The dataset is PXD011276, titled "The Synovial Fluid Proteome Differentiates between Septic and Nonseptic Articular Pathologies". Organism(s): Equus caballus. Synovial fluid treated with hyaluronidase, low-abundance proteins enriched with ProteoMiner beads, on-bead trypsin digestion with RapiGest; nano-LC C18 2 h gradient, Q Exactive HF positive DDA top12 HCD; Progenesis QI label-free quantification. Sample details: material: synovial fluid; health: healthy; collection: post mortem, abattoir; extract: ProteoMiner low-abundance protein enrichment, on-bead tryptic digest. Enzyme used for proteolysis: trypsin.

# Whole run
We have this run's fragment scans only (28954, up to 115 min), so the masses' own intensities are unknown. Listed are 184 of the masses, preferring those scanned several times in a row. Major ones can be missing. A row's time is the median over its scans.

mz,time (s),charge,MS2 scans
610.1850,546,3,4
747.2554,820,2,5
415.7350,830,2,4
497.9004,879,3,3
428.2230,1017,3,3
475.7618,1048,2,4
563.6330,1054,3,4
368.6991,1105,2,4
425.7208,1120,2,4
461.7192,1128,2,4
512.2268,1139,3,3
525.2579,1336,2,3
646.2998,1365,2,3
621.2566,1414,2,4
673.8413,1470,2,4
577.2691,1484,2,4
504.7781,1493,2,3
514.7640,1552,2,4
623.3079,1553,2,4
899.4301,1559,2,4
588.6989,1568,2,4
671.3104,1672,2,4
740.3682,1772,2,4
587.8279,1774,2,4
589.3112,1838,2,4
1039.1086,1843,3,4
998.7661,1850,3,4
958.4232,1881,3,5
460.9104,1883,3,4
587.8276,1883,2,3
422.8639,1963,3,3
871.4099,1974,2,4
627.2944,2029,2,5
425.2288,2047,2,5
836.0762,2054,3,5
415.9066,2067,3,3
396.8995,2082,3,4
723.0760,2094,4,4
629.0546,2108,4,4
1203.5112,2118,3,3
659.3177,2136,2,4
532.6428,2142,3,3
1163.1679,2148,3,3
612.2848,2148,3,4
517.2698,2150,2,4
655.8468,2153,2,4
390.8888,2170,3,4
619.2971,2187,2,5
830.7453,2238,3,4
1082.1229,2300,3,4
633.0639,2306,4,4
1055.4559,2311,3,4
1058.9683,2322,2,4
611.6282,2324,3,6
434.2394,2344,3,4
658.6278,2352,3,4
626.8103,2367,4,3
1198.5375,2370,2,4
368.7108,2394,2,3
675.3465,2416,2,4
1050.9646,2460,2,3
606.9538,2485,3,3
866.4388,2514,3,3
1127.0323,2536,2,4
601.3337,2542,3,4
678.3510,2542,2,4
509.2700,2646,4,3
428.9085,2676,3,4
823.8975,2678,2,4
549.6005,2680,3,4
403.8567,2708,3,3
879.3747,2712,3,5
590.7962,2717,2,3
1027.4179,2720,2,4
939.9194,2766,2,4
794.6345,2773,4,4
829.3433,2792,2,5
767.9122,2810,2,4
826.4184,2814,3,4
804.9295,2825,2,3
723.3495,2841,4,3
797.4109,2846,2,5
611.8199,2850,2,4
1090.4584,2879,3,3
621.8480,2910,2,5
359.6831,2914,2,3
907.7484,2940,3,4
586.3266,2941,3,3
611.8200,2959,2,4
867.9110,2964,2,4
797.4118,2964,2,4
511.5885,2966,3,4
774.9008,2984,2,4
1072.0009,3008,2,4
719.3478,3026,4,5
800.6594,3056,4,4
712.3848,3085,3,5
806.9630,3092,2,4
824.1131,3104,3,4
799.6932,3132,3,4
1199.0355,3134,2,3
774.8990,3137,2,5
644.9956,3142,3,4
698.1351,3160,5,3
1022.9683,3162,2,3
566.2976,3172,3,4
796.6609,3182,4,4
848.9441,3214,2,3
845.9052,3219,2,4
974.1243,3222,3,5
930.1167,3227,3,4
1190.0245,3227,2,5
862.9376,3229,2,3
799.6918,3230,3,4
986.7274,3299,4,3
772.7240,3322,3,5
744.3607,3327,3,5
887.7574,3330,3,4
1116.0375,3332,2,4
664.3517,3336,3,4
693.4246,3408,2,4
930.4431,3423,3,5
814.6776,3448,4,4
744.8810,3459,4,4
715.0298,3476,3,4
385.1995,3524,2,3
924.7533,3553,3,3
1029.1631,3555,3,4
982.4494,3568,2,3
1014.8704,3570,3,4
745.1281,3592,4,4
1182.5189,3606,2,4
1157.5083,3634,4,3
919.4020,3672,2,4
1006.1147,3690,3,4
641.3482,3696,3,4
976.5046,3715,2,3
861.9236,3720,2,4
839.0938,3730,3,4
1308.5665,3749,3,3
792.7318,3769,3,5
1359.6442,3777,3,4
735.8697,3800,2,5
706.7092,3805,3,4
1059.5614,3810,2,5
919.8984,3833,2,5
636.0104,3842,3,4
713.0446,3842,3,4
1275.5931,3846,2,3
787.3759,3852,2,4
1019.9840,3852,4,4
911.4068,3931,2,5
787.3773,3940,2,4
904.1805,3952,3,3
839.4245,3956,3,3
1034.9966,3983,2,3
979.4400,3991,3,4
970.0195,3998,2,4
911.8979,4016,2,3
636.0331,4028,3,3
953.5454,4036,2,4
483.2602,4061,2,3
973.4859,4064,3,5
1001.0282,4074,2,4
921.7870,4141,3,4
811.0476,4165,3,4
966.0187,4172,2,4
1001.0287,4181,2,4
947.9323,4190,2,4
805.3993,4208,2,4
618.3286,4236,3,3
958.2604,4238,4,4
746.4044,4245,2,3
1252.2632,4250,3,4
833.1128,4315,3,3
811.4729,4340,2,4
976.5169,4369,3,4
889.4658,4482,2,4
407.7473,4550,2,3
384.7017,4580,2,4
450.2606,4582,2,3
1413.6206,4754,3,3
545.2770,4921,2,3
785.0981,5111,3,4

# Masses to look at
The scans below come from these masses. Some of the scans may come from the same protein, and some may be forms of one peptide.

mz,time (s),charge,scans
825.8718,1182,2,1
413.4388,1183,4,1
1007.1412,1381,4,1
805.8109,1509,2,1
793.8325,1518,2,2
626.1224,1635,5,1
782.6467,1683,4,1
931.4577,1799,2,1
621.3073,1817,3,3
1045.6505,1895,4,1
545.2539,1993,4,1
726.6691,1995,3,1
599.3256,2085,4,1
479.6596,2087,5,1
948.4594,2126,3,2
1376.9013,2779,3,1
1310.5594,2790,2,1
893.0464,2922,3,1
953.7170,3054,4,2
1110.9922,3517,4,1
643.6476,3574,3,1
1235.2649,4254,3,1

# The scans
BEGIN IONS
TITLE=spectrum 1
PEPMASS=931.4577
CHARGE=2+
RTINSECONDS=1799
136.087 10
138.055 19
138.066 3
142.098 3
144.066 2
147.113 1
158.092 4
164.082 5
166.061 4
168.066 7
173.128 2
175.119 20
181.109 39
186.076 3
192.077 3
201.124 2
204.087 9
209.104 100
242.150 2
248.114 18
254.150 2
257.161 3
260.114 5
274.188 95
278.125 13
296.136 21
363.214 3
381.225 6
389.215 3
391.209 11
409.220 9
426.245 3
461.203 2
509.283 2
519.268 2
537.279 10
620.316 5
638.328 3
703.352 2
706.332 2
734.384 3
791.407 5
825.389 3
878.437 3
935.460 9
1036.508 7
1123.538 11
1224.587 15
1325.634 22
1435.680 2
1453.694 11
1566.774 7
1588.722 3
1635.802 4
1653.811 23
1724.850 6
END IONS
Fragment ions: [(175.119, "y1+ +R"), (274.188, "y2+ +V"), (389.215, "y3+ +D"), (734.384, "y6+ +PFT"), (791.407, "y7+ +G"), (878.437, "y8+ +S"), (935.460, "y9+ +G"), (1036.508, "y10+ +T"), (1123.538, "y11+ +S"), (1224.587, "y12+ +T"), (1325.634, "y13+ +T"), (1453.694, "y14+ +Q"), (1566.774, "y15+ +L"), (1653.811, "y16+ +S"), (1724.850, "y17+ +A"), (209.104, "b2+ +HA"), (296.136, "b3+ +S"), (409.220, "b4+ +L"), (537.279, "b5+ +Q"), (638.328, "b6+ +T"), (1588.722, "b16+"), (158.092, "y1-NH3+"), (257.161, "y2-NH3+"), (1435.680, "y14-H2O+"), (1635.802, "y16-H2O+"), (278.125, "b3-H2O+"), (391.209, "b4-H2O+"), (519.268, "b5-H2O+"), (620.316, "b6-H2O+"), (181.109, "a2+"), (381.225, "a4+"), (509.283, "a5+"), (173.128, "int(SL-CO)"), (201.124, "int(SL)"), (242.150, "int(LQ)"), (461.203, "int(PFTD)")]
Putative peptide: HASLQTTSTGSGPFTDVR
P(correct): 0.99
Protein: Fibronectin (FN1, Q28377)

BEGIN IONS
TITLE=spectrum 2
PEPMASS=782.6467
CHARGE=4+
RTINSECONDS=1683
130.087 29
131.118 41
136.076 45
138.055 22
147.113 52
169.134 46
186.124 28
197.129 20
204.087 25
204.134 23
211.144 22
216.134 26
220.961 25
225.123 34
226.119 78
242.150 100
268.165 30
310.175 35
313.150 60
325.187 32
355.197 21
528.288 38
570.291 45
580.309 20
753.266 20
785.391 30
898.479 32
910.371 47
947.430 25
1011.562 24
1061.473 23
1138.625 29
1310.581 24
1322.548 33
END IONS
Fragment ions: [(147.113, "y1+ +K"), (204.134, "y2+ +G"), (910.371, "y8+"), (1310.581, "y12+"), (528.288, "b4+"), (785.391, "b6+ +QQ(+0.98)"), (898.479, "b7+ +I"), (1011.562, "b8+ +I"), (130.087, "y1-NH3+"), (186.124, "y2-H2O+"), (268.165, "int(PVA)"), (313.150, "int(PQS)"), (355.197, "int(SPVA)"), (580.309, "int(PQSPVA)"), (136.076, "Imm-Y")]
Putative peptide: KRQDQQ(+0.98)IIQPQSPVAVGQSKPGC(+57.02)YDNGK
P(correct): 0.40
Close rivals: KRQDQ(+0.98)QIIQPQSPVAVGQSKPGC(+57.02)YDNGK, probability 0.35; KRQ(+0.98)DQQIIQPQSPVAVGQSKPGC(+57.02)YDNGK, probability 0.05
The site of the modification is ambiguous.
Protein: Fibronectin (FN1, Q28377)

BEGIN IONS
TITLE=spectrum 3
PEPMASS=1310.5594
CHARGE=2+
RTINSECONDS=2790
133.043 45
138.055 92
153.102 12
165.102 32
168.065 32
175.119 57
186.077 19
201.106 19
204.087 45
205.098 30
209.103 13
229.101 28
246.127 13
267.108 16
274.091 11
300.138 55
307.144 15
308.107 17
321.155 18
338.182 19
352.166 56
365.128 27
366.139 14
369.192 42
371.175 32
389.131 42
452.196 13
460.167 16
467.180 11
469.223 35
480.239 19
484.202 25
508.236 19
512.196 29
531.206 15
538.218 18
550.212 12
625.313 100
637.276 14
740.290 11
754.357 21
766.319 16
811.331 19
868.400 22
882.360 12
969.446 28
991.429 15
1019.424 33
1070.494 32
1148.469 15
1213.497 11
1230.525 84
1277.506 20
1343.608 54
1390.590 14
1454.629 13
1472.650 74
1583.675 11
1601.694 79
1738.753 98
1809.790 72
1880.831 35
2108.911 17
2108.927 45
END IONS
Fragment ions: [(175.119, "y1+ +R"), (338.182, "y2+ +Y"), (469.223, "y3+ +M"), (625.313, "y5+ +GV"), (754.357, "y6+ +E"), (868.400, "y7+ +N"), (969.446, "y8+ +T"), (1070.494, "y9+ +T"), (1230.525, "y10+ +C(+57.02)"), (1343.608, "y11+ +I"), (1472.650, "y12+ +E"), (1601.694, "y13+ +E"), (1738.753, "y14+ +H"), (1809.790, "y15+ +A"), (1880.831, "y16+ +A"), (2108.927, "y18+ +PM"), (205.098, "b2+ +FG"), (352.166, "b3+ +F"), (512.196, "b4+ +C(+57.02)"), (740.290, "b6+ +PM"), (811.331, "b7+ +A"), (882.360, "b8+ +A"), (1019.424, "b9+ +H"), (1148.469, "b10+ +E"), (1277.506, "b11+ +E"), (1390.590, "b12+ +I"), (321.155, "y2-NH3+"), (452.196, "y3-NH3+"), (1213.497, "y10-NH3+"), (1454.629, "y12-H2O+"), (1583.675, "y13-H2O+"), (484.202, "a4+"), (991.429, "a9+"), (201.106, "int(PM-CO)"), (209.103, "int(AH)"), (229.101, "int(PM)"), (267.108, "int(HE)"), (300.138, "int(PMA)"), (308.107, "int(FC(+57.02))"), (365.128, "int(GFC(+57.02))"), (371.175, "int(PMAA)"), (389.131, "int(C(+57.02)PM)"), (460.167, "int(C(+57.02)PMA)"), (508.236, "int(PMAAH)"), (637.276, "int(PMAAHE)"), (133.043, "Imm-C(cam)")]
Putative peptide: FGFC(+57.02)PMAAHEEIC(+57.02)TTNEGVMYR
P(correct): 0.99
Protein: Fibronectin (FN1, Q28377)

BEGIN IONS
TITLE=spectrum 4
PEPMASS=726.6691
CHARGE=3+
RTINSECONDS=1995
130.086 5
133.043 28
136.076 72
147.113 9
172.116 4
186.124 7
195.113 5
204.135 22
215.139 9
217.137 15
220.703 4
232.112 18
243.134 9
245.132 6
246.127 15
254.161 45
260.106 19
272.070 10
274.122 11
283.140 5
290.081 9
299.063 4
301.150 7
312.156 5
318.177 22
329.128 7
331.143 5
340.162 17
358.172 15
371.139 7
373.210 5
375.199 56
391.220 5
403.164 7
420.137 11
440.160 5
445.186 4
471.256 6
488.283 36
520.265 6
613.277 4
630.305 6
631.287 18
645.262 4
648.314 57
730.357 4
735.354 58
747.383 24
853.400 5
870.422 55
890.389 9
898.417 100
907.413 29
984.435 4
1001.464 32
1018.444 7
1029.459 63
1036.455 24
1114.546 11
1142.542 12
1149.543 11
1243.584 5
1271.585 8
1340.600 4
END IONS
Fragment ions: [(147.113, "y1+ +K"), (204.135, "y2+ +G"), (318.177, "y3+ +N"), (375.199, "y4+ +G"), (488.283, "y5+ +L"), (648.314, "y6+ +C(+57.02)"), (747.383, "y7+ +V"), (907.413, "y8+ +C(+57.02)"), (1036.455, "y9+ +E"), (1149.543, "y10+ +L"), (254.161, "b2+ +RP"), (391.220, "b3+ +H"), (520.265, "b4+ +E"), (735.354, "b7+ +TGG"), (898.417, "b8+ +Y"), (1029.459, "b9+ +M"), (1142.542, "b10+ +L"), (1271.585, "b11+ +E"), (130.086, "y1-NH3+"), (186.124, "y2-H2O+"), (301.150, "y3-NH3+"), (358.172, "y4-NH3+"), (471.256, "y5-NH3+"), (631.287, "y6-NH3+"), (730.357, "y7-NH3+"), (890.389, "y8-NH3+"), (1018.444, "y9-H2O+"), (373.210, "b3-H2O+"), (870.422, "a8+"), (1001.464, "a9+"), (1114.546, "a10+"), (1243.584, "a11+"), (215.139, "int(LE-CO)"), (217.137, "int(ML-CO)"), (232.112, "int(C(+57.02)V-CO)"), (243.134, "int(LE)"), (245.132, "int(ML)"), (246.127, "int(C(+57.02)L-CO)"), (260.106, "int(C(+57.02)V)"), (272.070, "int(EC(+57.02)-H2O)"), (274.122, "int(C(+57.02)L)"), (290.081, "int(EC(+57.02))"), (331.143, "int(C(+57.02)LG)"), (403.164, "int(LEC(+57.02))"), (420.137, "int(C(+57.02)VC(+57.02))"), (445.186, "int(C(+57.02)LGN)"), (133.043, "Imm-C(cam)"), (136.076, "Imm-Y")]
Putative peptide: RPHETGGYMLEC(+57.02)VC(+57.02)LGNGK
P(correct): 0.99
Protein: Fibronectin (FN1, Q28377)

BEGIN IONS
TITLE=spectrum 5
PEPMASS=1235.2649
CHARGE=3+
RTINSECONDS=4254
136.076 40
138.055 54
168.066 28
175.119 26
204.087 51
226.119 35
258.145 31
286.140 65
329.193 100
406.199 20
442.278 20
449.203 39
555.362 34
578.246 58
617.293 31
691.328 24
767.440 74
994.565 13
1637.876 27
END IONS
Fragment ions: [(175.119, "y1+ +R"), (329.193, "y3+ +PG"), (442.278, "y4+ +L"), (555.362, "y5+ +L"), (767.440, "y7+ +PD"), (994.565, "y9+ +NI"), (1637.876, "y16+"), (286.140, "b2+ +(+57.02)-VE"), (449.203, "b3+ +Y"), (578.246, "b4+ +E"), (691.328, "b5+ +L"), (258.145, "a2+"), (226.119, "int(PQ)"), (406.199, "int(YEL)"), (617.293, "int(PQYLD)"), (136.076, "Imm-Y")]
Putative peptide: (+57.02)-VEYELSEEGDEPQYLDLPSTATSVNIPDLLPGR
P(correct): 0.40
Protein: Fibronectin (FN1, Q28377), if the peptide is right

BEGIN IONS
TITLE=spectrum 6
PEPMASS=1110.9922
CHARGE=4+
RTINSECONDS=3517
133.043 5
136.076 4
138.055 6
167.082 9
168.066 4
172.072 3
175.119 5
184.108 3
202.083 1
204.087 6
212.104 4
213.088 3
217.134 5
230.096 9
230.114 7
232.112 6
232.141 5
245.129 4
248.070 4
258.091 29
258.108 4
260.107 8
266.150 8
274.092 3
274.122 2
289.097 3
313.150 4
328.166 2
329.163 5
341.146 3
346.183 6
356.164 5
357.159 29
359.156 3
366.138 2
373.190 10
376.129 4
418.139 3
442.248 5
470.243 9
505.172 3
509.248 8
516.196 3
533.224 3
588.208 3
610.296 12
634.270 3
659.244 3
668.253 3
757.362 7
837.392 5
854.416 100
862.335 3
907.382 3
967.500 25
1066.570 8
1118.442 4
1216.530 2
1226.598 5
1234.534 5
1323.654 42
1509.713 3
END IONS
Fragment ions: [(175.119, "y1+ +R"), (232.141, "y2+ +G"), (346.183, "y3+ +N"), (509.248, "y4+ +Y"), (610.296, "y5+ +T"), (757.362, "y6+ +F"), (854.416, "y7+ +P"), (967.500, "y8+ +L"), (1066.570, "y9+ +V"), (1226.598, "y10+ +C(+57.02)"), (1323.654, "y11+ +P"), (1509.713, "y13+ +GE"), (260.107, "b2+ +QM"), (373.190, "b3+ +L"), (533.224, "b4+ +C(+57.02)"), (634.270, "b5+ +T"), (907.382, "b7+ +C(+57.02)L"), (1234.534, "b11+"), (837.392, "y7-NH3+"), (356.164, "b3-NH3+"), (516.196, "b4-NH3+"), (1118.442, "b10-NH3+"), (232.112, "a2+"), (172.072, "int(GN)"), (202.083, "int(NS)"), (212.104, "int(TQ-H2O)"), (217.134, "int(PF-CO)"), (230.096, "int(PC(+57.02)-CO)"), (230.114, "int(TQ)"), (245.129, "int(PF)"), (248.070, "int(SC(+57.02))"), (258.091, "int(PC(+57.02))"), (258.108, "int(QE)"), (274.122, "int(LC(+57.02))"), (289.097, "int(C(+57.02)Q)"), (341.146, "int(QET-H2O)"), (357.159, "int(PC(+57.02)V)"), (359.156, "int(QET)"), (376.129, "int(SC(+57.02)Q)"), (418.139, "int(C(+57.02)QE)"), (470.243, "int(PC(+57.02)VL)"), (505.172, "int(SC(+57.02)QE)"), (133.043, "Imm-C(cam)"), (136.076, "Imm-Y")]
Putative peptide: QMLC(+57.02)TC(+57.02)LGNGVSC(+57.02)QETAVTQTYGGNSNGEPC(+57.02)VLPFTYNGR
P(correct): 0.90
Protein: Fibronectin (FN1, Q28377)

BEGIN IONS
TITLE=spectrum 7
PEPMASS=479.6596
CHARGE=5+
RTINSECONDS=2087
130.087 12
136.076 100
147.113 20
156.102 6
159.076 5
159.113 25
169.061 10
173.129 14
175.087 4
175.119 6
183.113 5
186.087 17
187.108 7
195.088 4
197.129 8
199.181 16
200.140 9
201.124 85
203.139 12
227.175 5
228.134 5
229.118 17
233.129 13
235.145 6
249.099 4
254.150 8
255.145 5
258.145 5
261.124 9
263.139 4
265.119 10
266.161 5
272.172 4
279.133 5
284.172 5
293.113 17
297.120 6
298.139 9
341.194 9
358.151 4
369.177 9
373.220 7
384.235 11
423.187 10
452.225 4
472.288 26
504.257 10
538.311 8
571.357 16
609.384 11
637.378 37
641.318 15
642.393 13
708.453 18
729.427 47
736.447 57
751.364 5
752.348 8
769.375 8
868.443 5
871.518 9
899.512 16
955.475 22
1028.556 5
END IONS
Fragment ions: [(147.113, "y1+ +K"), (284.172, "y2+ +H"), (341.194, "y3+ +G"), (504.257, "y4+ +Y"), (641.318, "y5+ +H"), (769.375, "y6+ +Q"), (868.443, "y7+ +V"), (955.475, "y8+ +S"), (228.134, "b2+ +(+57.02)-GL"), (384.235, "b3+ +R"), (538.311, "b5+ +PG"), (637.378, "b6+ +V"), (736.447, "b7+ +V"), (899.512, "b8+ +Y"), (1028.556, "b9+ +E"), (130.087, "y1-NH3+"), (266.161, "y2-H2O+"), (752.348, "y6-NH3+"), (200.140, "a2+"), (609.384, "a6+"), (708.453, "a7+"), (871.518, "a8+"), (159.113, "int(SV-CO)"), (173.129, "int(IS-CO)"), (183.113, "int(IS-H2O)"), (186.087, "int(GQ)"), (187.108, "int(SV)"), (195.088, "int(GH)"), (199.181, "int(LI-CO)"), (201.124, "int(IS)"), (227.175, "int(LI)"), (235.145, "int(VY-CO)"), (254.150, "int(PGV)"), (263.139, "int(VY)"), (265.119, "int(YE-CO)"), (293.113, "int(YE)"), (358.151, "int(HYG)"), (452.225, "int(SVQH)"), (136.076, "Imm-Y")]
Putative peptide: (+57.02)-GLRPGVVYEGQLISVQHYGHK
P(correct): 0.70
Protein: Fibronectin (FN1, Q28377), if the peptide is right

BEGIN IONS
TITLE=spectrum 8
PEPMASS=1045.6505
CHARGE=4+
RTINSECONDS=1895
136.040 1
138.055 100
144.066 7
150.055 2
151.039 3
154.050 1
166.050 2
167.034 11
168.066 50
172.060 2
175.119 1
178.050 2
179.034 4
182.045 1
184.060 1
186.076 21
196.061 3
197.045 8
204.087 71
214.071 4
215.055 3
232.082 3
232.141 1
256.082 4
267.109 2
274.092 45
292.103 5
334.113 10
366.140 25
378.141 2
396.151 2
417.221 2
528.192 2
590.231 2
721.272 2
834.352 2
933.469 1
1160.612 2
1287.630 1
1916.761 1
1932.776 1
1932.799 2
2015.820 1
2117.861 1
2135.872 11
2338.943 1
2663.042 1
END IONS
Fragment ions: [(175.119, "y1+ +R"), (232.141, "y2+ +G"), (417.221, "y4+ +GQ"), (267.109, "b2+ +HE"), (396.151, "b3+ +E"), (590.231, "b5+ +GH"), (721.272, "b6+ +M"), (834.352, "b7+ +L"), (378.141, "b3-H2O+"), (138.055, "HexNAc fragment oxonium"), (144.066, "HexNAc fragment oxonium"), (168.066, "HexNAc-2H2O oxonium"), (186.076, "HexNAc-H2O oxonium"), (204.087, "HexNAc oxonium"), (274.092, "NeuAc-H2O oxonium"), (292.103, "NeuAc oxonium"), (366.140, "HexHexNAc oxonium"), (528.192, "Hex2HexNAc oxonium"), (1932.799, "Y0+"), (2135.872, "Y1+"), (2338.943, "Y2+"), (2663.042, "Y4+")]
Putative peptide: HEEGHMLN(+2245.80)C(+57.02)TC(+57.02)FGQGR as its M+1 isotope
P(correct): 0.90
Protein: Fibronectin (FN1, Q28377)

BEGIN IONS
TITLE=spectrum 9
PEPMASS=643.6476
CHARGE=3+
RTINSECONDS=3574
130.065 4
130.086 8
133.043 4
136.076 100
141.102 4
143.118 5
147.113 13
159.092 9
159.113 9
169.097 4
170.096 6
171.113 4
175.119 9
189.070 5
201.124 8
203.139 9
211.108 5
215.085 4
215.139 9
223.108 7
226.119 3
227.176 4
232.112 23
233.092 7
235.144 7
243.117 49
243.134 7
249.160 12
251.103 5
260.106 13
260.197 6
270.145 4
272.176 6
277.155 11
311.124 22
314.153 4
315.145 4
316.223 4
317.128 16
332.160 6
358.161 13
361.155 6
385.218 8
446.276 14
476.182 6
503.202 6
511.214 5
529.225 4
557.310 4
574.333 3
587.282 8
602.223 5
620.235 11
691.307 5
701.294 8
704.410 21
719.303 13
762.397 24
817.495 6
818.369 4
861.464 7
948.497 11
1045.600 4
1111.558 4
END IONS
Fragment ions: [(147.113, "y1+ +K"), (260.197, "y2+ +L"), (446.276, "y3+ +W"), (574.333, "y4+ +Q"), (762.397, "y6+ +GM"), (861.464, "y7+ +V"), (948.497, "y8+ +S"), (1111.558, "y9+ +Y"), (260.106, "b2+ +C(+57.02)V"), (361.155, "b3+ +T"), (476.182, "b4+ +D"), (620.235, "b6+ +SG"), (719.303, "b7+ +V"), (818.369, "b8+ +V"), (130.086, "y1-NH3+"), (557.310, "y4-NH3+"), (602.223, "b6-H2O+"), (701.294, "b7-H2O+"), (133.043, "a1+"), (232.112, "a2+"), (691.307, "a7+"), (189.070, "int(GM)"), (201.124, "int(VT)"), (223.108, "int(YS-CO)"), (233.092, "int(YS-H2O)"), (251.103, "int(YS)"), (315.145, "int(QW)"), (317.128, "int(GMQ)"), (136.076, "Imm-Y"), (159.092, "Imm-W")]
Putative peptide: C(+57.02)VTDSGVVYSVGMQWLK
P(correct): 0.99
Protein: Fibronectin (FN1, Q28377)

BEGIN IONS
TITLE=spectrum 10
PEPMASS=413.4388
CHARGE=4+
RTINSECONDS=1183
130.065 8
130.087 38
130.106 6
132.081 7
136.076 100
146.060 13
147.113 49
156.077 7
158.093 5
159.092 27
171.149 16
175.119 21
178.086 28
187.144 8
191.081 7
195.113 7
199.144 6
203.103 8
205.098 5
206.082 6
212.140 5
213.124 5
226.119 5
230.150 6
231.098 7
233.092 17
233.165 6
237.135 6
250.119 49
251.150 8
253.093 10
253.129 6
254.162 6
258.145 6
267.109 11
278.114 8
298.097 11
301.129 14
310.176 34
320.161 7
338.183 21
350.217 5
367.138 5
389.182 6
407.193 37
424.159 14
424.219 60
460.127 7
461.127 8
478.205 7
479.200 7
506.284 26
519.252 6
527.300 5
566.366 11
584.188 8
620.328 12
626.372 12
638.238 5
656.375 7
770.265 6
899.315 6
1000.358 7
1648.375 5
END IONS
Fragment ions: [(147.113, "y1+ +K"), (310.176, "y2+ +Y"), (424.219, "y3+ +N"), (230.150, "b2+ +KT"), (479.200, "b7++"), (130.087, "y1-NH3+"), (407.193, "y3-NH3+"), (212.140, "b2-H2O+"), (213.124, "b2-NH3+"), (203.103, "int(TE-CO)"), (231.098, "int(TE)"), (250.119, "int(NY-CO)"), (253.093, "int(HD)"), (278.114, "int(NY)"), (298.097, "int(C(+57.02)H)"), (367.138, "int(HDN)"), (424.159, "int(HDNG)"), (136.076, "Imm-Y"), (159.092, "Imm-W")]
Putative peptide: KTEWC(+57.02)HDNGVNYK
P(correct): 0.90
Protein: a variant or close relative of Fibronectin (FN1, Q28377)

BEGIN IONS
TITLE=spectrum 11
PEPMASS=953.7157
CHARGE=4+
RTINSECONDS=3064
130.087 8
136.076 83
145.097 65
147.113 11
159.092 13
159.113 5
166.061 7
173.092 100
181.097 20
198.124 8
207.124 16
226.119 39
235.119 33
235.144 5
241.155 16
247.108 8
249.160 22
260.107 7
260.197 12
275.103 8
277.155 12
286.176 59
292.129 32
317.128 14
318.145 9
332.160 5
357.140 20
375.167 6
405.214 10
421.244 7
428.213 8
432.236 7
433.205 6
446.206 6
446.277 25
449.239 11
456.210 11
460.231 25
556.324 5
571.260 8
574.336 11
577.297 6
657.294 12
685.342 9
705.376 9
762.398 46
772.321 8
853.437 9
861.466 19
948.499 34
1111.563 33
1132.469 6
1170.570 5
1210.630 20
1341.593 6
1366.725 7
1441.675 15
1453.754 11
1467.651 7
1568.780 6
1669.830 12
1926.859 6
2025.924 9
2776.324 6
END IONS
Relative to scan 9, this peptide measures about 1882.91 Da heavier. The peaks in common include that scan's y1+, y2+, y3+, y4+, y6+, y7+, y8+ and y9+.
Fragment ions: [(147.113, "y1+ +K"), (260.197, "y2+ +L"), (446.277, "y3+ +W"), (574.336, "y4+ +Q"), (705.376, "y5+ +M"), (762.398, "y6+ +G"), (861.466, "y7+ +V"), (948.499, "y8+ +S"), (1111.563, "y9+ +Y"), (1210.630, "y10+ +V"), (1366.725, "y12+ +GV"), (1453.754, "y13+ +S"), (1568.780, "y14+ +D"), (1669.830, "y15+ +T"), (2776.324, "y25+"), (173.092, "b2+ +TA"), (286.176, "b3+ +I"), (449.239, "b4+ +Y"), (577.297, "b5+ +Q"), (130.087, "y1-NH3+"), (556.324, "y4-H2O+"), (2025.924, "b18-H2O+"), (145.097, "a2+"), (421.244, "a4+"), (198.124, "int(QP-CO)"), (207.124, "int(PH-CO)"), (226.119, "int(QP)"), (235.119, "int(PH)"), (249.160, "int(IY-CO)"), (260.107, "int(C(+57.02)V)"), (277.155, "int(IY)"), (292.129, "int(YQ)"), (317.128, "int(GMQ)"), (318.145, "int(PYG)"), (332.160, "int(APY)"), (405.214, "int(IYQ)"), (460.231, "int(PQPH)"), (685.342, "int(PQPHPQ)"), (136.076, "Imm-Y"), (159.092, "Imm-W")]
Putative peptide: TAIYQPQPHPQPAPYGHC(+57.02)VTDSGVVYSVGMQWLK
P(correct): 0.99
Protein: Fibronectin (FN1, Q28377)

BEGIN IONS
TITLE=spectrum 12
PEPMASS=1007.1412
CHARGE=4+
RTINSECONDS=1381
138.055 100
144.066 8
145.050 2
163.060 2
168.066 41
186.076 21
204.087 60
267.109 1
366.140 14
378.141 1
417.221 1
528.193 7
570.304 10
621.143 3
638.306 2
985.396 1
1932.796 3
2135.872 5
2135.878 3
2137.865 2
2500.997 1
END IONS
Fragment ions: [(417.221, "y4+"), (985.396, "y8+"), (267.109, "b2+ +HE"), (378.141, "b3-H2O+"), (138.055, "HexNAc fragment oxonium"), (144.066, "HexNAc fragment oxonium"), (168.066, "HexNAc-2H2O oxonium"), (186.076, "HexNAc-H2O oxonium"), (204.087, "HexNAc oxonium"), (366.140, "HexHexNAc oxonium"), (528.193, "Hex2HexNAc oxonium"), (1932.796, "Y0+"), (2135.872, "Y1+"), (2500.997, "Y3+")]
Putative peptide: HEEGHMLNC(+57.02)TC(+57.02)FGQGR plus an N-glycan near 2093 Da; its composition is open
P(correct): 0.90
Protein: Fibronectin (FN1, Q28377)

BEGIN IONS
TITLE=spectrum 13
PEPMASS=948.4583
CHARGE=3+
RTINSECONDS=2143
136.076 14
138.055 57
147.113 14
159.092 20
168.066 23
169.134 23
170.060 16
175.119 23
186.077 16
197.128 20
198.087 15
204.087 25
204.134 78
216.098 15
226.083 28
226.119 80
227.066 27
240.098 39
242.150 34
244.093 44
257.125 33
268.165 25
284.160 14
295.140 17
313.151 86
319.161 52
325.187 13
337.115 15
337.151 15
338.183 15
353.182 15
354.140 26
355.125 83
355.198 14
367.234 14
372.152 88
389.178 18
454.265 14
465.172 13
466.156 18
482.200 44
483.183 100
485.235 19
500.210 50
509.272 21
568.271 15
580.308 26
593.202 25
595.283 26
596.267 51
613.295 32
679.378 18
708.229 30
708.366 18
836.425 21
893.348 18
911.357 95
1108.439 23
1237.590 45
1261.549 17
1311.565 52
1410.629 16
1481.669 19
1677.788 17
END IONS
Fragment ions: [(147.113, "y1+ +K"), (204.134, "y2+ +G"), (319.161, "y3+ +N(+0.98)"), (911.357, "y8+"), (1311.565, "y12+"), (1410.629, "y13+ +V"), (1481.669, "y14+ +A"), (1677.788, "y16+ +PV"), (244.093, "b2+ +QD"), (372.152, "b3+ +Q"), (500.210, "b4+ +Q"), (613.295, "b5+ +I"), (893.348, "y8-H2O+"), (226.083, "b2-H2O+"), (227.066, "b2-NH3+"), (354.140, "b3-H2O+"), (355.125, "b3-NH3+"), (482.200, "b4-H2O+"), (483.183, "b4-NH3+"), (595.283, "b5-H2O+"), (596.267, "b5-NH3+"), (708.366, "b6-H2O+"), (836.425, "b7-H2O+"), (216.098, "a2+"), (169.134, "int(PV-CO)"), (197.128, "int(PV)"), (226.119, "int(QP)"), (242.150, "int(QI)"), (257.125, "int(QQ)"), (268.165, "int(PVA)"), (284.160, "int(SPV)"), (295.140, "int(PQS-H2O)"), (313.151, "int(PQS)"), (355.198, "int(SPVA)"), (367.234, "int(PVAV)"), (485.235, "int(DQQI)"), (509.272, "int(PQSPV)"), (580.308, "int(PQSPVA)"), (593.202, "int(PGC(+57.02)YD)"), (708.229, "int(PGC(+57.02)YDN(+0.98))"), (136.076, "Imm-Y")]
Putative peptide: QDQQIIQPQSPVAVGQSKPGC(+57.02)YDN(+0.98)GK
P(correct): 0.90
Protein: Fibronectin (FN1, Q28377)

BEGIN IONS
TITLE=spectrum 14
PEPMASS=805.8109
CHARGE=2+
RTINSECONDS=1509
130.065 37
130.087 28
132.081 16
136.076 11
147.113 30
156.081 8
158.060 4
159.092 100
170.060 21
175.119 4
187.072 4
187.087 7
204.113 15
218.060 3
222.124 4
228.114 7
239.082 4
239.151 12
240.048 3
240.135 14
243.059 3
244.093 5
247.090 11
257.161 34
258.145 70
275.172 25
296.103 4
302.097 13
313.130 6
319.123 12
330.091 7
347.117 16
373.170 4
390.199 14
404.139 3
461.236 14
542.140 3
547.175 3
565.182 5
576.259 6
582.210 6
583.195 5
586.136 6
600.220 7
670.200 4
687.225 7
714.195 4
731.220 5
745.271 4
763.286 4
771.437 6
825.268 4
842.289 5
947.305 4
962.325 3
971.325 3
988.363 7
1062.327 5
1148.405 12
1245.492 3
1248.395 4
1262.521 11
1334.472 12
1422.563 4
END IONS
Fragment ions: [(147.113, "y1+ +K"), (275.172, "y2+ +Q"), (390.199, "y3+ +D"), (461.236, "y4+ +A"), (600.220, "y5+ +D(+23.96)"), (763.286, "y6+ +Y"), (347.117, "b2+ +WC(+57.02)"), (404.139, "b3+ +G"), (130.087, "y1-NH3+"), (257.161, "y2-H2O+"), (258.145, "y2-NH3+"), (373.170, "y3-NH3+"), (582.210, "y5-H2O+"), (583.195, "y5-NH3+"), (745.271, "y6-H2O+"), (988.363, "y8-NH3+"), (319.123, "a2+"), (187.072, "int(AD)"), (218.060, "int(C(+57.02)G)"), (244.093, "int(DQ)"), (136.076, "Imm-Y"), (159.092, "Imm-W")]
Putative peptide: WC(+57.02)GTTQNYDADQK with an aluminium ion in place of three protons (+23.958 Da) (unlocalised)
P(correct): 0.90
Protein: Fibronectin (FN1, Q28377)

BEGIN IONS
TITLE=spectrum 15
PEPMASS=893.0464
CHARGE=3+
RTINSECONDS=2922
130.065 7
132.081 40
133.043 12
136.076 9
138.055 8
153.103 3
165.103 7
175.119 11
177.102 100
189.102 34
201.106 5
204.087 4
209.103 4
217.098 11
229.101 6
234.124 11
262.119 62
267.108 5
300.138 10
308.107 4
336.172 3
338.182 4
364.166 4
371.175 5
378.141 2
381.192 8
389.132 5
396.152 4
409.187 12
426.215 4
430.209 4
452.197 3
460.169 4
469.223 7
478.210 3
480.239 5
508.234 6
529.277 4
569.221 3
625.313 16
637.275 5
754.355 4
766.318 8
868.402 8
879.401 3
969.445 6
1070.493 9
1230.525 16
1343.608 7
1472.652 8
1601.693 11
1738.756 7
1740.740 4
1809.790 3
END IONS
Relative to scan 3, the neutral mass is about 57.01 Da heavier. The peaks in common include that scan's y8+, y9+, y10+, y11+, y12+, y13+, y14+ and y15+. Moved by the same mass: that scan's b2+ to 262.119, b3+ to 409.187, b4+ to 569.221.
Fragment ions: [(175.119, "y1+ +R"), (338.182, "y2+ +Y"), (469.223, "y3+ +M"), (625.313, "y5+ +GV"), (754.355, "y6+ +E"), (868.402, "y7+ +N"), (969.445, "y8+ +T"), (1070.493, "y9+ +T"), (1230.525, "y10+ +C(+57.02)"), (1343.608, "y11+ +I"), (1472.652, "y12+ +E"), (1601.693, "y13+ +E"), (1738.756, "y14+ +H"), (1809.790, "y15+ +A"), (262.119, "b2+ +(+57.02)-FG"), (409.187, "b3+ +F"), (569.221, "b4+ +C(+57.02)"), (452.197, "y3-NH3+"), (177.102, "a1+"), (234.124, "a2+"), (381.192, "a3+"), (201.106, "int(PM-CO)"), (209.103, "int(AH)"), (229.101, "int(PM)"), (267.108, "int(HE)"), (300.138, "int(PMA)"), (308.107, "int(FC(+57.02))"), (371.175, "int(PMAA)"), (378.141, "int(HEE-H2O)"), (389.132, "int(C(+57.02)PM)"), (396.152, "int(HEE)"), (460.169, "int(C(+57.02)PMA)"), (508.234, "int(PMAAH)"), (637.275, "int(PMAAHE)"), (133.043, "Imm-C(cam)"), (136.076, "Imm-Y")]
Putative peptide: (+57.02)-FGFC(+57.02)PMAAHEEIC(+57.02)TTNEGVMYR
P(correct): 0.75
Protein: Fibronectin (FN1, Q28377), if the peptide is right

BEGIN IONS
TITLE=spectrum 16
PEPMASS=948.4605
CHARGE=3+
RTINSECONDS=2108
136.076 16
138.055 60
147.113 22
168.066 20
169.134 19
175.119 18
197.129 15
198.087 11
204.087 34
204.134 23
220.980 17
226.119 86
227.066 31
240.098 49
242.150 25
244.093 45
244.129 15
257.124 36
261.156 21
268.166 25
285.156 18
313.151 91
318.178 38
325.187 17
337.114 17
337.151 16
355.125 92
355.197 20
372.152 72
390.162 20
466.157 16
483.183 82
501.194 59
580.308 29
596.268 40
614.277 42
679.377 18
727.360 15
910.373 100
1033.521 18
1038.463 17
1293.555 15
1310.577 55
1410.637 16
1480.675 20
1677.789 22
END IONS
Same precursor as scan 13. A modification may sit on another residue here, which would move the fragments between the two sites. Recurring here: scan 13's b2+, b3+, y1+ and y2+.
Fragment ions: [(147.113, "y1+ +K"), (204.134, "y2+ +G"), (318.178, "y3+ +N"), (596.268, "y5+ +YD"), (910.373, "y8+ +PGC(+57.02)"), (1038.463, "y9+ +K"), (1310.577, "y12+ +GQS"), (1480.675, "y14+ +AV"), (244.093, "b2+ +QD"), (372.152, "b3+ +Q"), (501.194, "b4+ +Q(+0.98)"), (614.277, "b5+ +I"), (727.360, "b6+ +I"), (1293.555, "y12-NH3+"), (227.066, "b2-NH3+"), (355.125, "b3-NH3+"), (483.183, "b4-H2O+"), (169.134, "int(PV-CO)"), (197.129, "int(PV)"), (226.119, "int(QP)"), (242.150, "int(IQ)"), (268.166, "int(PVA)"), (285.156, "int(VGQ)"), (313.151, "int(PQS)"), (355.197, "int(SPVA)"), (580.308, "int(PQSPVA)"), (136.076, "Imm-Y")]
Putative peptide: QDQQ(+0.98)IIQPQSPVAVGQSKPGC(+57.02)YDNGK
P(correct): 0.70
Close rivals: Q(+0.98)DQQIIQPQSPVAVGQSKPGC(+57.02)YDNGK, probability 0.15; QDQ(+0.98)QIIQPQSPVAVGQSKPGC(+57.02)YDNGK, probability 0.10
The site of the modification is ambiguous.
Protein: Fibronectin (FN1, Q28377)

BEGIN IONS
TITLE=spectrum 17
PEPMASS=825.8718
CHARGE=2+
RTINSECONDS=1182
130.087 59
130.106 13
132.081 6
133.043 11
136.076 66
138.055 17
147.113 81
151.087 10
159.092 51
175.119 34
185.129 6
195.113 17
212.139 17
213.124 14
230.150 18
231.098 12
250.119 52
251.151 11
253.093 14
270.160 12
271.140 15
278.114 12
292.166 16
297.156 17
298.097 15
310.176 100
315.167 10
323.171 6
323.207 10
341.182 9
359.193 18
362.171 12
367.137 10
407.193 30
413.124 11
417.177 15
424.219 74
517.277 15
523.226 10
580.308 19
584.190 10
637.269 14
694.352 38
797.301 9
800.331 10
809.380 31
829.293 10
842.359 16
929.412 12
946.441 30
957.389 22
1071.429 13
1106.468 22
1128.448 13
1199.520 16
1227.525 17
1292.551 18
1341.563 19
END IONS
The same neutral mass as scan 10, at another charge and at about the same time. The peaks in common include scan 10's b2+, y1+, y2+ and y3+.
Fragment ions: [(147.113, "y1+ +K"), (310.176, "y2+ +Y"), (424.219, "y3+ +N"), (580.308, "y5+ +GV"), (694.352, "y6+ +N"), (809.380, "y7+ +D"), (946.441, "y8+ +H"), (1106.468, "y9+ +C(+57.02)"), (1292.551, "y10+ +W"), (230.150, "b2+ +KT"), (359.193, "b3+ +E"), (842.359, "b6+ +WC(+57.02)H"), (957.389, "b7+ +D"), (1071.429, "b8+ +N"), (1128.448, "b9+ +G"), (1227.525, "b10+ +V"), (1341.563, "b11+ +N"), (130.087, "y1-NH3+"), (292.166, "y2-H2O+"), (407.193, "y3-NH3+"), (929.412, "y8-NH3+"), (212.139, "b2-H2O+"), (213.124, "b2-NH3+"), (341.182, "b3-H2O+"), (1199.520, "a10+"), (231.098, "int(TE)"), (250.119, "int(NY-CO)"), (253.093, "int(HD)"), (271.140, "int(NGV)"), (278.114, "int(NY)"), (298.097, "int(C(+57.02)H)"), (367.137, "int(HDN)"), (413.124, "int(C(+57.02)HD)"), (417.177, "int(TEW)"), (133.043, "Imm-C(cam)"), (136.076, "Imm-Y"), (159.092, "Imm-W")]
Putative peptide: KTEWC(+57.02)HDNGVNYK
P(correct): 0.99
Protein: a variant or close relative of Fibronectin (FN1, Q28377)

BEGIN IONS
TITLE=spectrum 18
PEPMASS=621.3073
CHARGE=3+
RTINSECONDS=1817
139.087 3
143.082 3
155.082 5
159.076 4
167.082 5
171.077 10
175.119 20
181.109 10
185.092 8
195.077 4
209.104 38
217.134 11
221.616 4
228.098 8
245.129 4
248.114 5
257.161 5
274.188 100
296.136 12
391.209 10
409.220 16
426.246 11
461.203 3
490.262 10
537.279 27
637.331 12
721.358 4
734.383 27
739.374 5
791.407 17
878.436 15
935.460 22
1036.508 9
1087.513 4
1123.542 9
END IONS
The same neutral mass as scan 1, in a different charge state and at about the same time. Recurring here: scan 1's y1+, y2+, y6+, y7+, y8+, y9+, y10+ and y11+.
Fragment ions: [(175.119, "y1+ +R"), (274.188, "y2+ +V"), (490.262, "y4+ +TD"), (637.331, "y5+ +F"), (734.383, "y6+ +P"), (791.407, "y7+ +G"), (878.436, "y8+ +S"), (935.460, "y9+ +G"), (1036.508, "y10+ +T"), (1123.542, "y11+ +S"), (209.104, "b2+ +HA"), (296.136, "b3+ +S"), (409.220, "b4+ +L"), (537.279, "b5+ +Q"), (739.374, "b7+ +TT"), (257.161, "y2-NH3+"), (391.209, "b4-H2O+"), (721.358, "b7-H2O+"), (181.109, "a2+"), (155.082, "int(GP)"), (159.076, "int(AS)"), (217.134, "int(PF-CO)"), (245.129, "int(PF)"), (461.203, "int(PFTD)")]
Putative peptide: HASLQTTSTGSGPFTDVR
P(correct): 0.99
Protein: Fibronectin (FN1, Q28377)

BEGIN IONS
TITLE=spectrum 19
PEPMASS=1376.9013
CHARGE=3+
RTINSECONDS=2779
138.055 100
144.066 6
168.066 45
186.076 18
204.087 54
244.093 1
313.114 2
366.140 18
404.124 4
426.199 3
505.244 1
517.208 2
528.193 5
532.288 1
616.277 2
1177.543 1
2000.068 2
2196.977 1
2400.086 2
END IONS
Fragment ions: [(532.288, "y4+"), (244.093, "b2+ +DQ"), (404.124, "b3+ +C(+57.02)"), (517.208, "b4+ +I"), (616.277, "b5+ +V"), (138.055, "HexNAc fragment oxonium"), (144.066, "HexNAc fragment oxonium"), (168.066, "HexNAc-2H2O oxonium"), (186.076, "HexNAc-H2O oxonium"), (204.087, "HexNAc oxonium"), (366.140, "HexHexNAc oxonium"), (528.193, "Hex2HexNAc oxonium"), (2196.977, "Y0+"), (2400.086, "Y1+")]
Putative peptide: DQC(+57.02)IVDDITYNVNDTFHK carrying about 1931 Da of N-glycan of unsettled composition, taking the precursor as the M+1 isotope peak
P(correct): 0.90
Protein: Fibronectin (FN1, Q28377)

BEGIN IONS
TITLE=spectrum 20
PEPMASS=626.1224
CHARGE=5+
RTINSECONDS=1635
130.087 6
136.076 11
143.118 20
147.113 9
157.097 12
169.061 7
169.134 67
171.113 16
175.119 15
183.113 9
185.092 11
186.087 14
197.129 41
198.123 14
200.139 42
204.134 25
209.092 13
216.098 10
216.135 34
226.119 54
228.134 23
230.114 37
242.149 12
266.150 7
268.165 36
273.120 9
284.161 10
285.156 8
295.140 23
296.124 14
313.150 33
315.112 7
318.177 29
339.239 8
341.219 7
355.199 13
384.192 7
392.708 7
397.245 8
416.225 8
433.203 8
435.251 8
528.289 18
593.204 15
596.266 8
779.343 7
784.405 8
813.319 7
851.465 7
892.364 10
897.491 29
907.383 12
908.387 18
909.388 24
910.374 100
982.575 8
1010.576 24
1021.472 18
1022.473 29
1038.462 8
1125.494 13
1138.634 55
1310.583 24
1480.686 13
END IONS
Fragment ions: [(147.113, "y1+ +K"), (204.134, "y2+ +G"), (318.177, "y3+ +N"), (433.203, "y4+ +D"), (596.266, "y5+ +Y"), (813.319, "y7+ +GC(+57.02)"), (910.374, "y8+ +P"), (1038.462, "y9+ +K"), (1125.494, "y10+ +S"), (1310.583, "y12+ +GQ"), (1480.686, "y14+ +AV"), (528.289, "b4+"), (784.405, "b6+ +QQ"), (392.708, "b6++"), (897.491, "b7+ +I"), (1010.576, "b8+ +I"), (1138.634, "b9+ +Q"), (130.087, "y1-NH3+"), (892.364, "y8-H2O+"), (384.192, "b6-NH3++"), (982.575, "a8+"), (228.134, "int(AVG)"), (266.150, "int(SPV-H2O)"), (268.165, "int(PVA)"), (273.120, "int(GQS)"), (284.161, "int(SPV)"), (285.156, "int(VGQ)"), (295.140, "int(PQS-H2O)"), (313.150, "int(PQS)"), (315.112, "int(PGC(+57.02))"), (355.199, "int(SPVA)"), (593.204, "int(PGC(+57.02)YD)"), (136.076, "Imm-Y")]
Putative peptide: KRQDQQIIQPQSPVAVGQSKPGC(+57.02)YDNGK
P(correct): 0.99
Protein: Fibronectin (FN1, Q28377)

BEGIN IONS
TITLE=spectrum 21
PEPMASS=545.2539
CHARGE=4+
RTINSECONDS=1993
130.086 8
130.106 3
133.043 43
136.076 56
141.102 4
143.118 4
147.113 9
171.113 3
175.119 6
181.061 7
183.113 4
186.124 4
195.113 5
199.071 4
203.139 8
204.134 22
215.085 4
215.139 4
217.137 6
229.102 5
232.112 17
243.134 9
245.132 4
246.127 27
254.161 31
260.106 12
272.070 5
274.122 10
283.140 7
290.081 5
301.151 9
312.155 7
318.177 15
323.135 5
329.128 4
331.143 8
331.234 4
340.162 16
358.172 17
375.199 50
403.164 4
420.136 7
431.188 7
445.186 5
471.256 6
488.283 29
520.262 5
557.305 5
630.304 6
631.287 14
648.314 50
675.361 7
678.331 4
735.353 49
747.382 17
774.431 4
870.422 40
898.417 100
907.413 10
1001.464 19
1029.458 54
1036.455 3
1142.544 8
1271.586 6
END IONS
Same neutral mass as scan 4, in a different charge state and at about the same time. Recurring here: that scan's y2+, y3+, y4+, y5+, y6+, y7+, y8+ and y9+.
Fragment ions: [(147.113, "y1+ +K"), (204.134, "y2+ +G"), (318.177, "y3+ +N"), (375.199, "y4+ +G"), (488.283, "y5+ +L"), (648.314, "y6+ +C(+57.02)"), (747.382, "y7+ +V"), (907.413, "y8+ +C(+57.02)"), (1036.455, "y9+ +E"), (254.161, "b2+ +RP"), (520.262, "b4+ +HE"), (678.331, "b6+ +TG"), (735.353, "b7+ +G"), (898.417, "b8+ +Y"), (1029.458, "b9+ +M"), (1142.544, "b10+ +L"), (1271.586, "b11+ +E"), (130.086, "y1-NH3+"), (186.124, "y2-H2O+"), (301.151, "y3-NH3+"), (358.172, "y4-NH3+"), (471.256, "y5-NH3+"), (631.287, "y6-NH3+"), (870.422, "a8+"), (1001.464, "a9+"), (143.118, "int(LG-CO)"), (171.113, "int(LG)"), (215.139, "int(LE-CO)"), (217.137, "int(ML-CO)"), (232.112, "int(C(+57.02)V-CO)"), (243.134, "int(LE)"), (245.132, "int(ML)"), (246.127, "int(C(+57.02)L-CO)"), (260.106, "int(C(+57.02)V)"), (272.070, "int(EC(+57.02)-H2O)"), (274.122, "int(C(+57.02)L)"), (290.081, "int(EC(+57.02))"), (331.143, "int(C(+57.02)LG)"), (403.164, "int(LEC(+57.02))"), (420.136, "int(C(+57.02)VC(+57.02))"), (445.186, "int(C(+57.02)LGN)"), (133.043, "Imm-C(cam)"), (136.076, "Imm-Y")]
Putative peptide: RPHETGGYMLEC(+57.02)VC(+57.02)LGNGK
P(correct): 0.99
Protein: Fibronectin (FN1, Q28377)

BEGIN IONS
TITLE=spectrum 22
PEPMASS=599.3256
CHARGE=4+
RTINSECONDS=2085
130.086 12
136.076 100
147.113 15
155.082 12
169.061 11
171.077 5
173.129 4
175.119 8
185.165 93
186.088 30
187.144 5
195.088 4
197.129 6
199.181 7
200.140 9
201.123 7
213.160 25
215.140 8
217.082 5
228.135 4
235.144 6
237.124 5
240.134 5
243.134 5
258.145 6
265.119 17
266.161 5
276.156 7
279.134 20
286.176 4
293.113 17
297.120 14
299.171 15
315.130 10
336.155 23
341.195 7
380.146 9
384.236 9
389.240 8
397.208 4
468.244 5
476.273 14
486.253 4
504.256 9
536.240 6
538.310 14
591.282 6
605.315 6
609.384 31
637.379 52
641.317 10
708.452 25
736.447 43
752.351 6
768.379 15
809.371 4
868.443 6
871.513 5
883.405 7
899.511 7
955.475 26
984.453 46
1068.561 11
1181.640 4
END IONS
Fragment ions: [(147.113, "y1+ +K"), (341.195, "y3+ +GH"), (504.256, "y4+ +Y"), (641.317, "y5+ +H"), (868.443, "y7+ +VQ"), (955.475, "y8+ +S"), (1068.561, "y9+ +I"), (1181.640, "y10+ +L"), (228.135, "b2+ +(+57.02)-GL"), (384.236, "b3+ +R"), (538.310, "b5+ +PG"), (637.379, "b6+ +V"), (736.447, "b7+ +V"), (899.511, "b8+ +Y"), (130.086, "y1-NH3+"), (266.161, "y2-H2O+"), (752.351, "y6-NH3+"), (200.140, "a2+"), (609.384, "a6+"), (708.452, "a7+"), (871.513, "a8+"), (297.120, "int(EGQ-H2O)"), (299.171, "int(GQL)"), (315.130, "int(EGQ)"), (136.076, "Imm-Y")]
Putative peptide: (+57.02)-GLRPGVVYEGQLISVQHYGHK
P(correct): 0.70
Protein: Fibronectin (FN1, Q28377), if the peptide is right

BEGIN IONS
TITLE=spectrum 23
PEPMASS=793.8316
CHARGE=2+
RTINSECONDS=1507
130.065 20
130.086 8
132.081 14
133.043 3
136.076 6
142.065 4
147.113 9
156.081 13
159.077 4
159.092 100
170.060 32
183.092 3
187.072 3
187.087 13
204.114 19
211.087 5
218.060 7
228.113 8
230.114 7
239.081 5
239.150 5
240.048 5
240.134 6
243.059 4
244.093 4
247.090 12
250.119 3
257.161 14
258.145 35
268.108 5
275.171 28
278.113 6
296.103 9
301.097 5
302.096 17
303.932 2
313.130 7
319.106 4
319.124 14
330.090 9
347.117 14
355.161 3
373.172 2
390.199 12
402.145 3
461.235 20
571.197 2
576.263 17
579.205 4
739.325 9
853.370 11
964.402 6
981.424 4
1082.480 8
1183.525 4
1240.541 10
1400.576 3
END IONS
Against scan 14, the neutral mass is about 23.96 Da lighter. Recurring here: that scan's b2+, y1+, y2+, y3+ and y4+. Shifted by that mass: that scan's y5+ to 576.263, y6+ to 739.325.
Fragment ions: [(147.113, "y1+ +K"), (275.171, "y2+ +Q"), (390.199, "y3+ +D"), (461.235, "y4+ +A"), (576.263, "y5+ +D"), (739.325, "y6+ +Y"), (853.370, "y7+ +N"), (981.424, "y8+ +Q"), (1082.480, "y9+ +T"), (1183.525, "y10+ +T"), (1240.541, "y11+ +G"), (1400.576, "y12+ +C(+57.02)"), (347.117, "b2+ +WC(+57.02)"), (130.086, "y1-NH3+"), (257.161, "y2-H2O+"), (258.145, "y2-NH3+"), (373.172, "y3-NH3+"), (964.402, "y8-NH3+"), (319.124, "a2+"), (159.077, "int(GT)"), (187.072, "int(DA)"), (218.060, "int(C(+57.02)G)"), (230.114, "int(TQ)"), (244.093, "int(DQ)"), (250.119, "int(NY-CO)"), (278.113, "int(NY)"), (301.097, "int(C(+57.02)GT-H2O)"), (302.096, "int(DAD)"), (319.106, "int(C(+57.02)GT)"), (133.043, "Imm-C(cam)"), (136.076, "Imm-Y"), (159.092, "Imm-W")]
Putative peptide: WC(+57.02)GTTQNYDADQK
P(correct): 0.99
Protein: Fibronectin (FN1, Q28377)

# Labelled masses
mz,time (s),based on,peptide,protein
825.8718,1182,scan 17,KTEWC(+57.02)HDNGVNYK,a variant or close relative of FN1
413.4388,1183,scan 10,KTEWC(+57.02)HDNGVNYK,a variant or close relative of FN1
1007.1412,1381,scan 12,HEEGHMLNC(+57.02)TC(+57.02)FGQGR plus an N-glycan near 2093 Da; its composition is open,FN1
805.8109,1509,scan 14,WC(+57.02)GTTQNYDADQK with an aluminium ion in place of three protons (+23.958 Da) (unlocalised),FN1
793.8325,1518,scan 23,WC(+57.02)GTTQNYDADQK,FN1
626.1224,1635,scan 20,KRQDQQIIQPQSPVAVGQSKPGC(+57.02)YDNGK,FN1
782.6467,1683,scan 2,KRQDQQ(+0.98)IIQPQSPVAVGQSKPGC(+57.02)YDNGK (site uncertain),FN1
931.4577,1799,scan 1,HASLQTTSTGSGPFTDVR,FN1
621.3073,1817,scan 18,HASLQTTSTGSGPFTDVR,FN1
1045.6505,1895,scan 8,HEEGHMLN(+2245.80)C(+57.02)TC(+57.02)FGQGR as its M+1 isotope,FN1
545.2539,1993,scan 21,RPHETGGYMLEC(+57.02)VC(+57.02)LGNGK,FN1
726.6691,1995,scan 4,RPHETGGYMLEC(+57.02)VC(+57.02)LGNGK,FN1
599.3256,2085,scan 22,(+57.02)-GLRPGVVYEGQLISVQHYGHK (uncertain),"FN1, if the peptide is right"
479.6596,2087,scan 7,(+57.02)-GLRPGVVYEGQLISVQHYGHK (uncertain),"FN1, if the peptide is right"
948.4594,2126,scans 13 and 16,QDQQIIQPQSPVAVGQSKPGC(+57.02)YDN(+0.98)GK,FN1
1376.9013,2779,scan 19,"DQC(+57.02)IVDDITYNVNDTFHK carrying about 1931 Da of N-glycan of unsettled composition, taking the precursor as the M+1 isotope peak",FN1
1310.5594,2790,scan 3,FGFC(+57.02)PMAAHEEIC(+57.02)TTNEGVMYR,FN1
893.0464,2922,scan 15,(+57.02)-FGFC(+57.02)PMAAHEEIC(+57.02)TTNEGVMYR (uncertain),"FN1, if the peptide is right"
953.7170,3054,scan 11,TAIYQPQPHPQPAPYGHC(+57.02)VTDSGVVYSVGMQWLK,FN1
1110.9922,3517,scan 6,QMLC(+57.02)TC(+57.02)LGNGVSC(+57.02)QETAVTQTYGGNSNGEPC(+57.02)VLPFTYNGR,FN1
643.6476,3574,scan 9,C(+57.02)VTDSGVVYSVGMQWLK,FN1
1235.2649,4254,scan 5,(+57.02)-VEYELSEEGDEPQYLDLPSTATSVNIPDLLPGR (only a guess),"FN1, if the peptide is right"

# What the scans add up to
- Scans 1, 2, 3, 4, 6, 8, 9, 10, 11, 12, 13, 14, 16, 17, 18, 19, 20, 21 and 23: 12 peptides of Fibronectin (FN1, Q28377) or of its close relatives. Scans 5, 7, 15 and 22 may belong here too.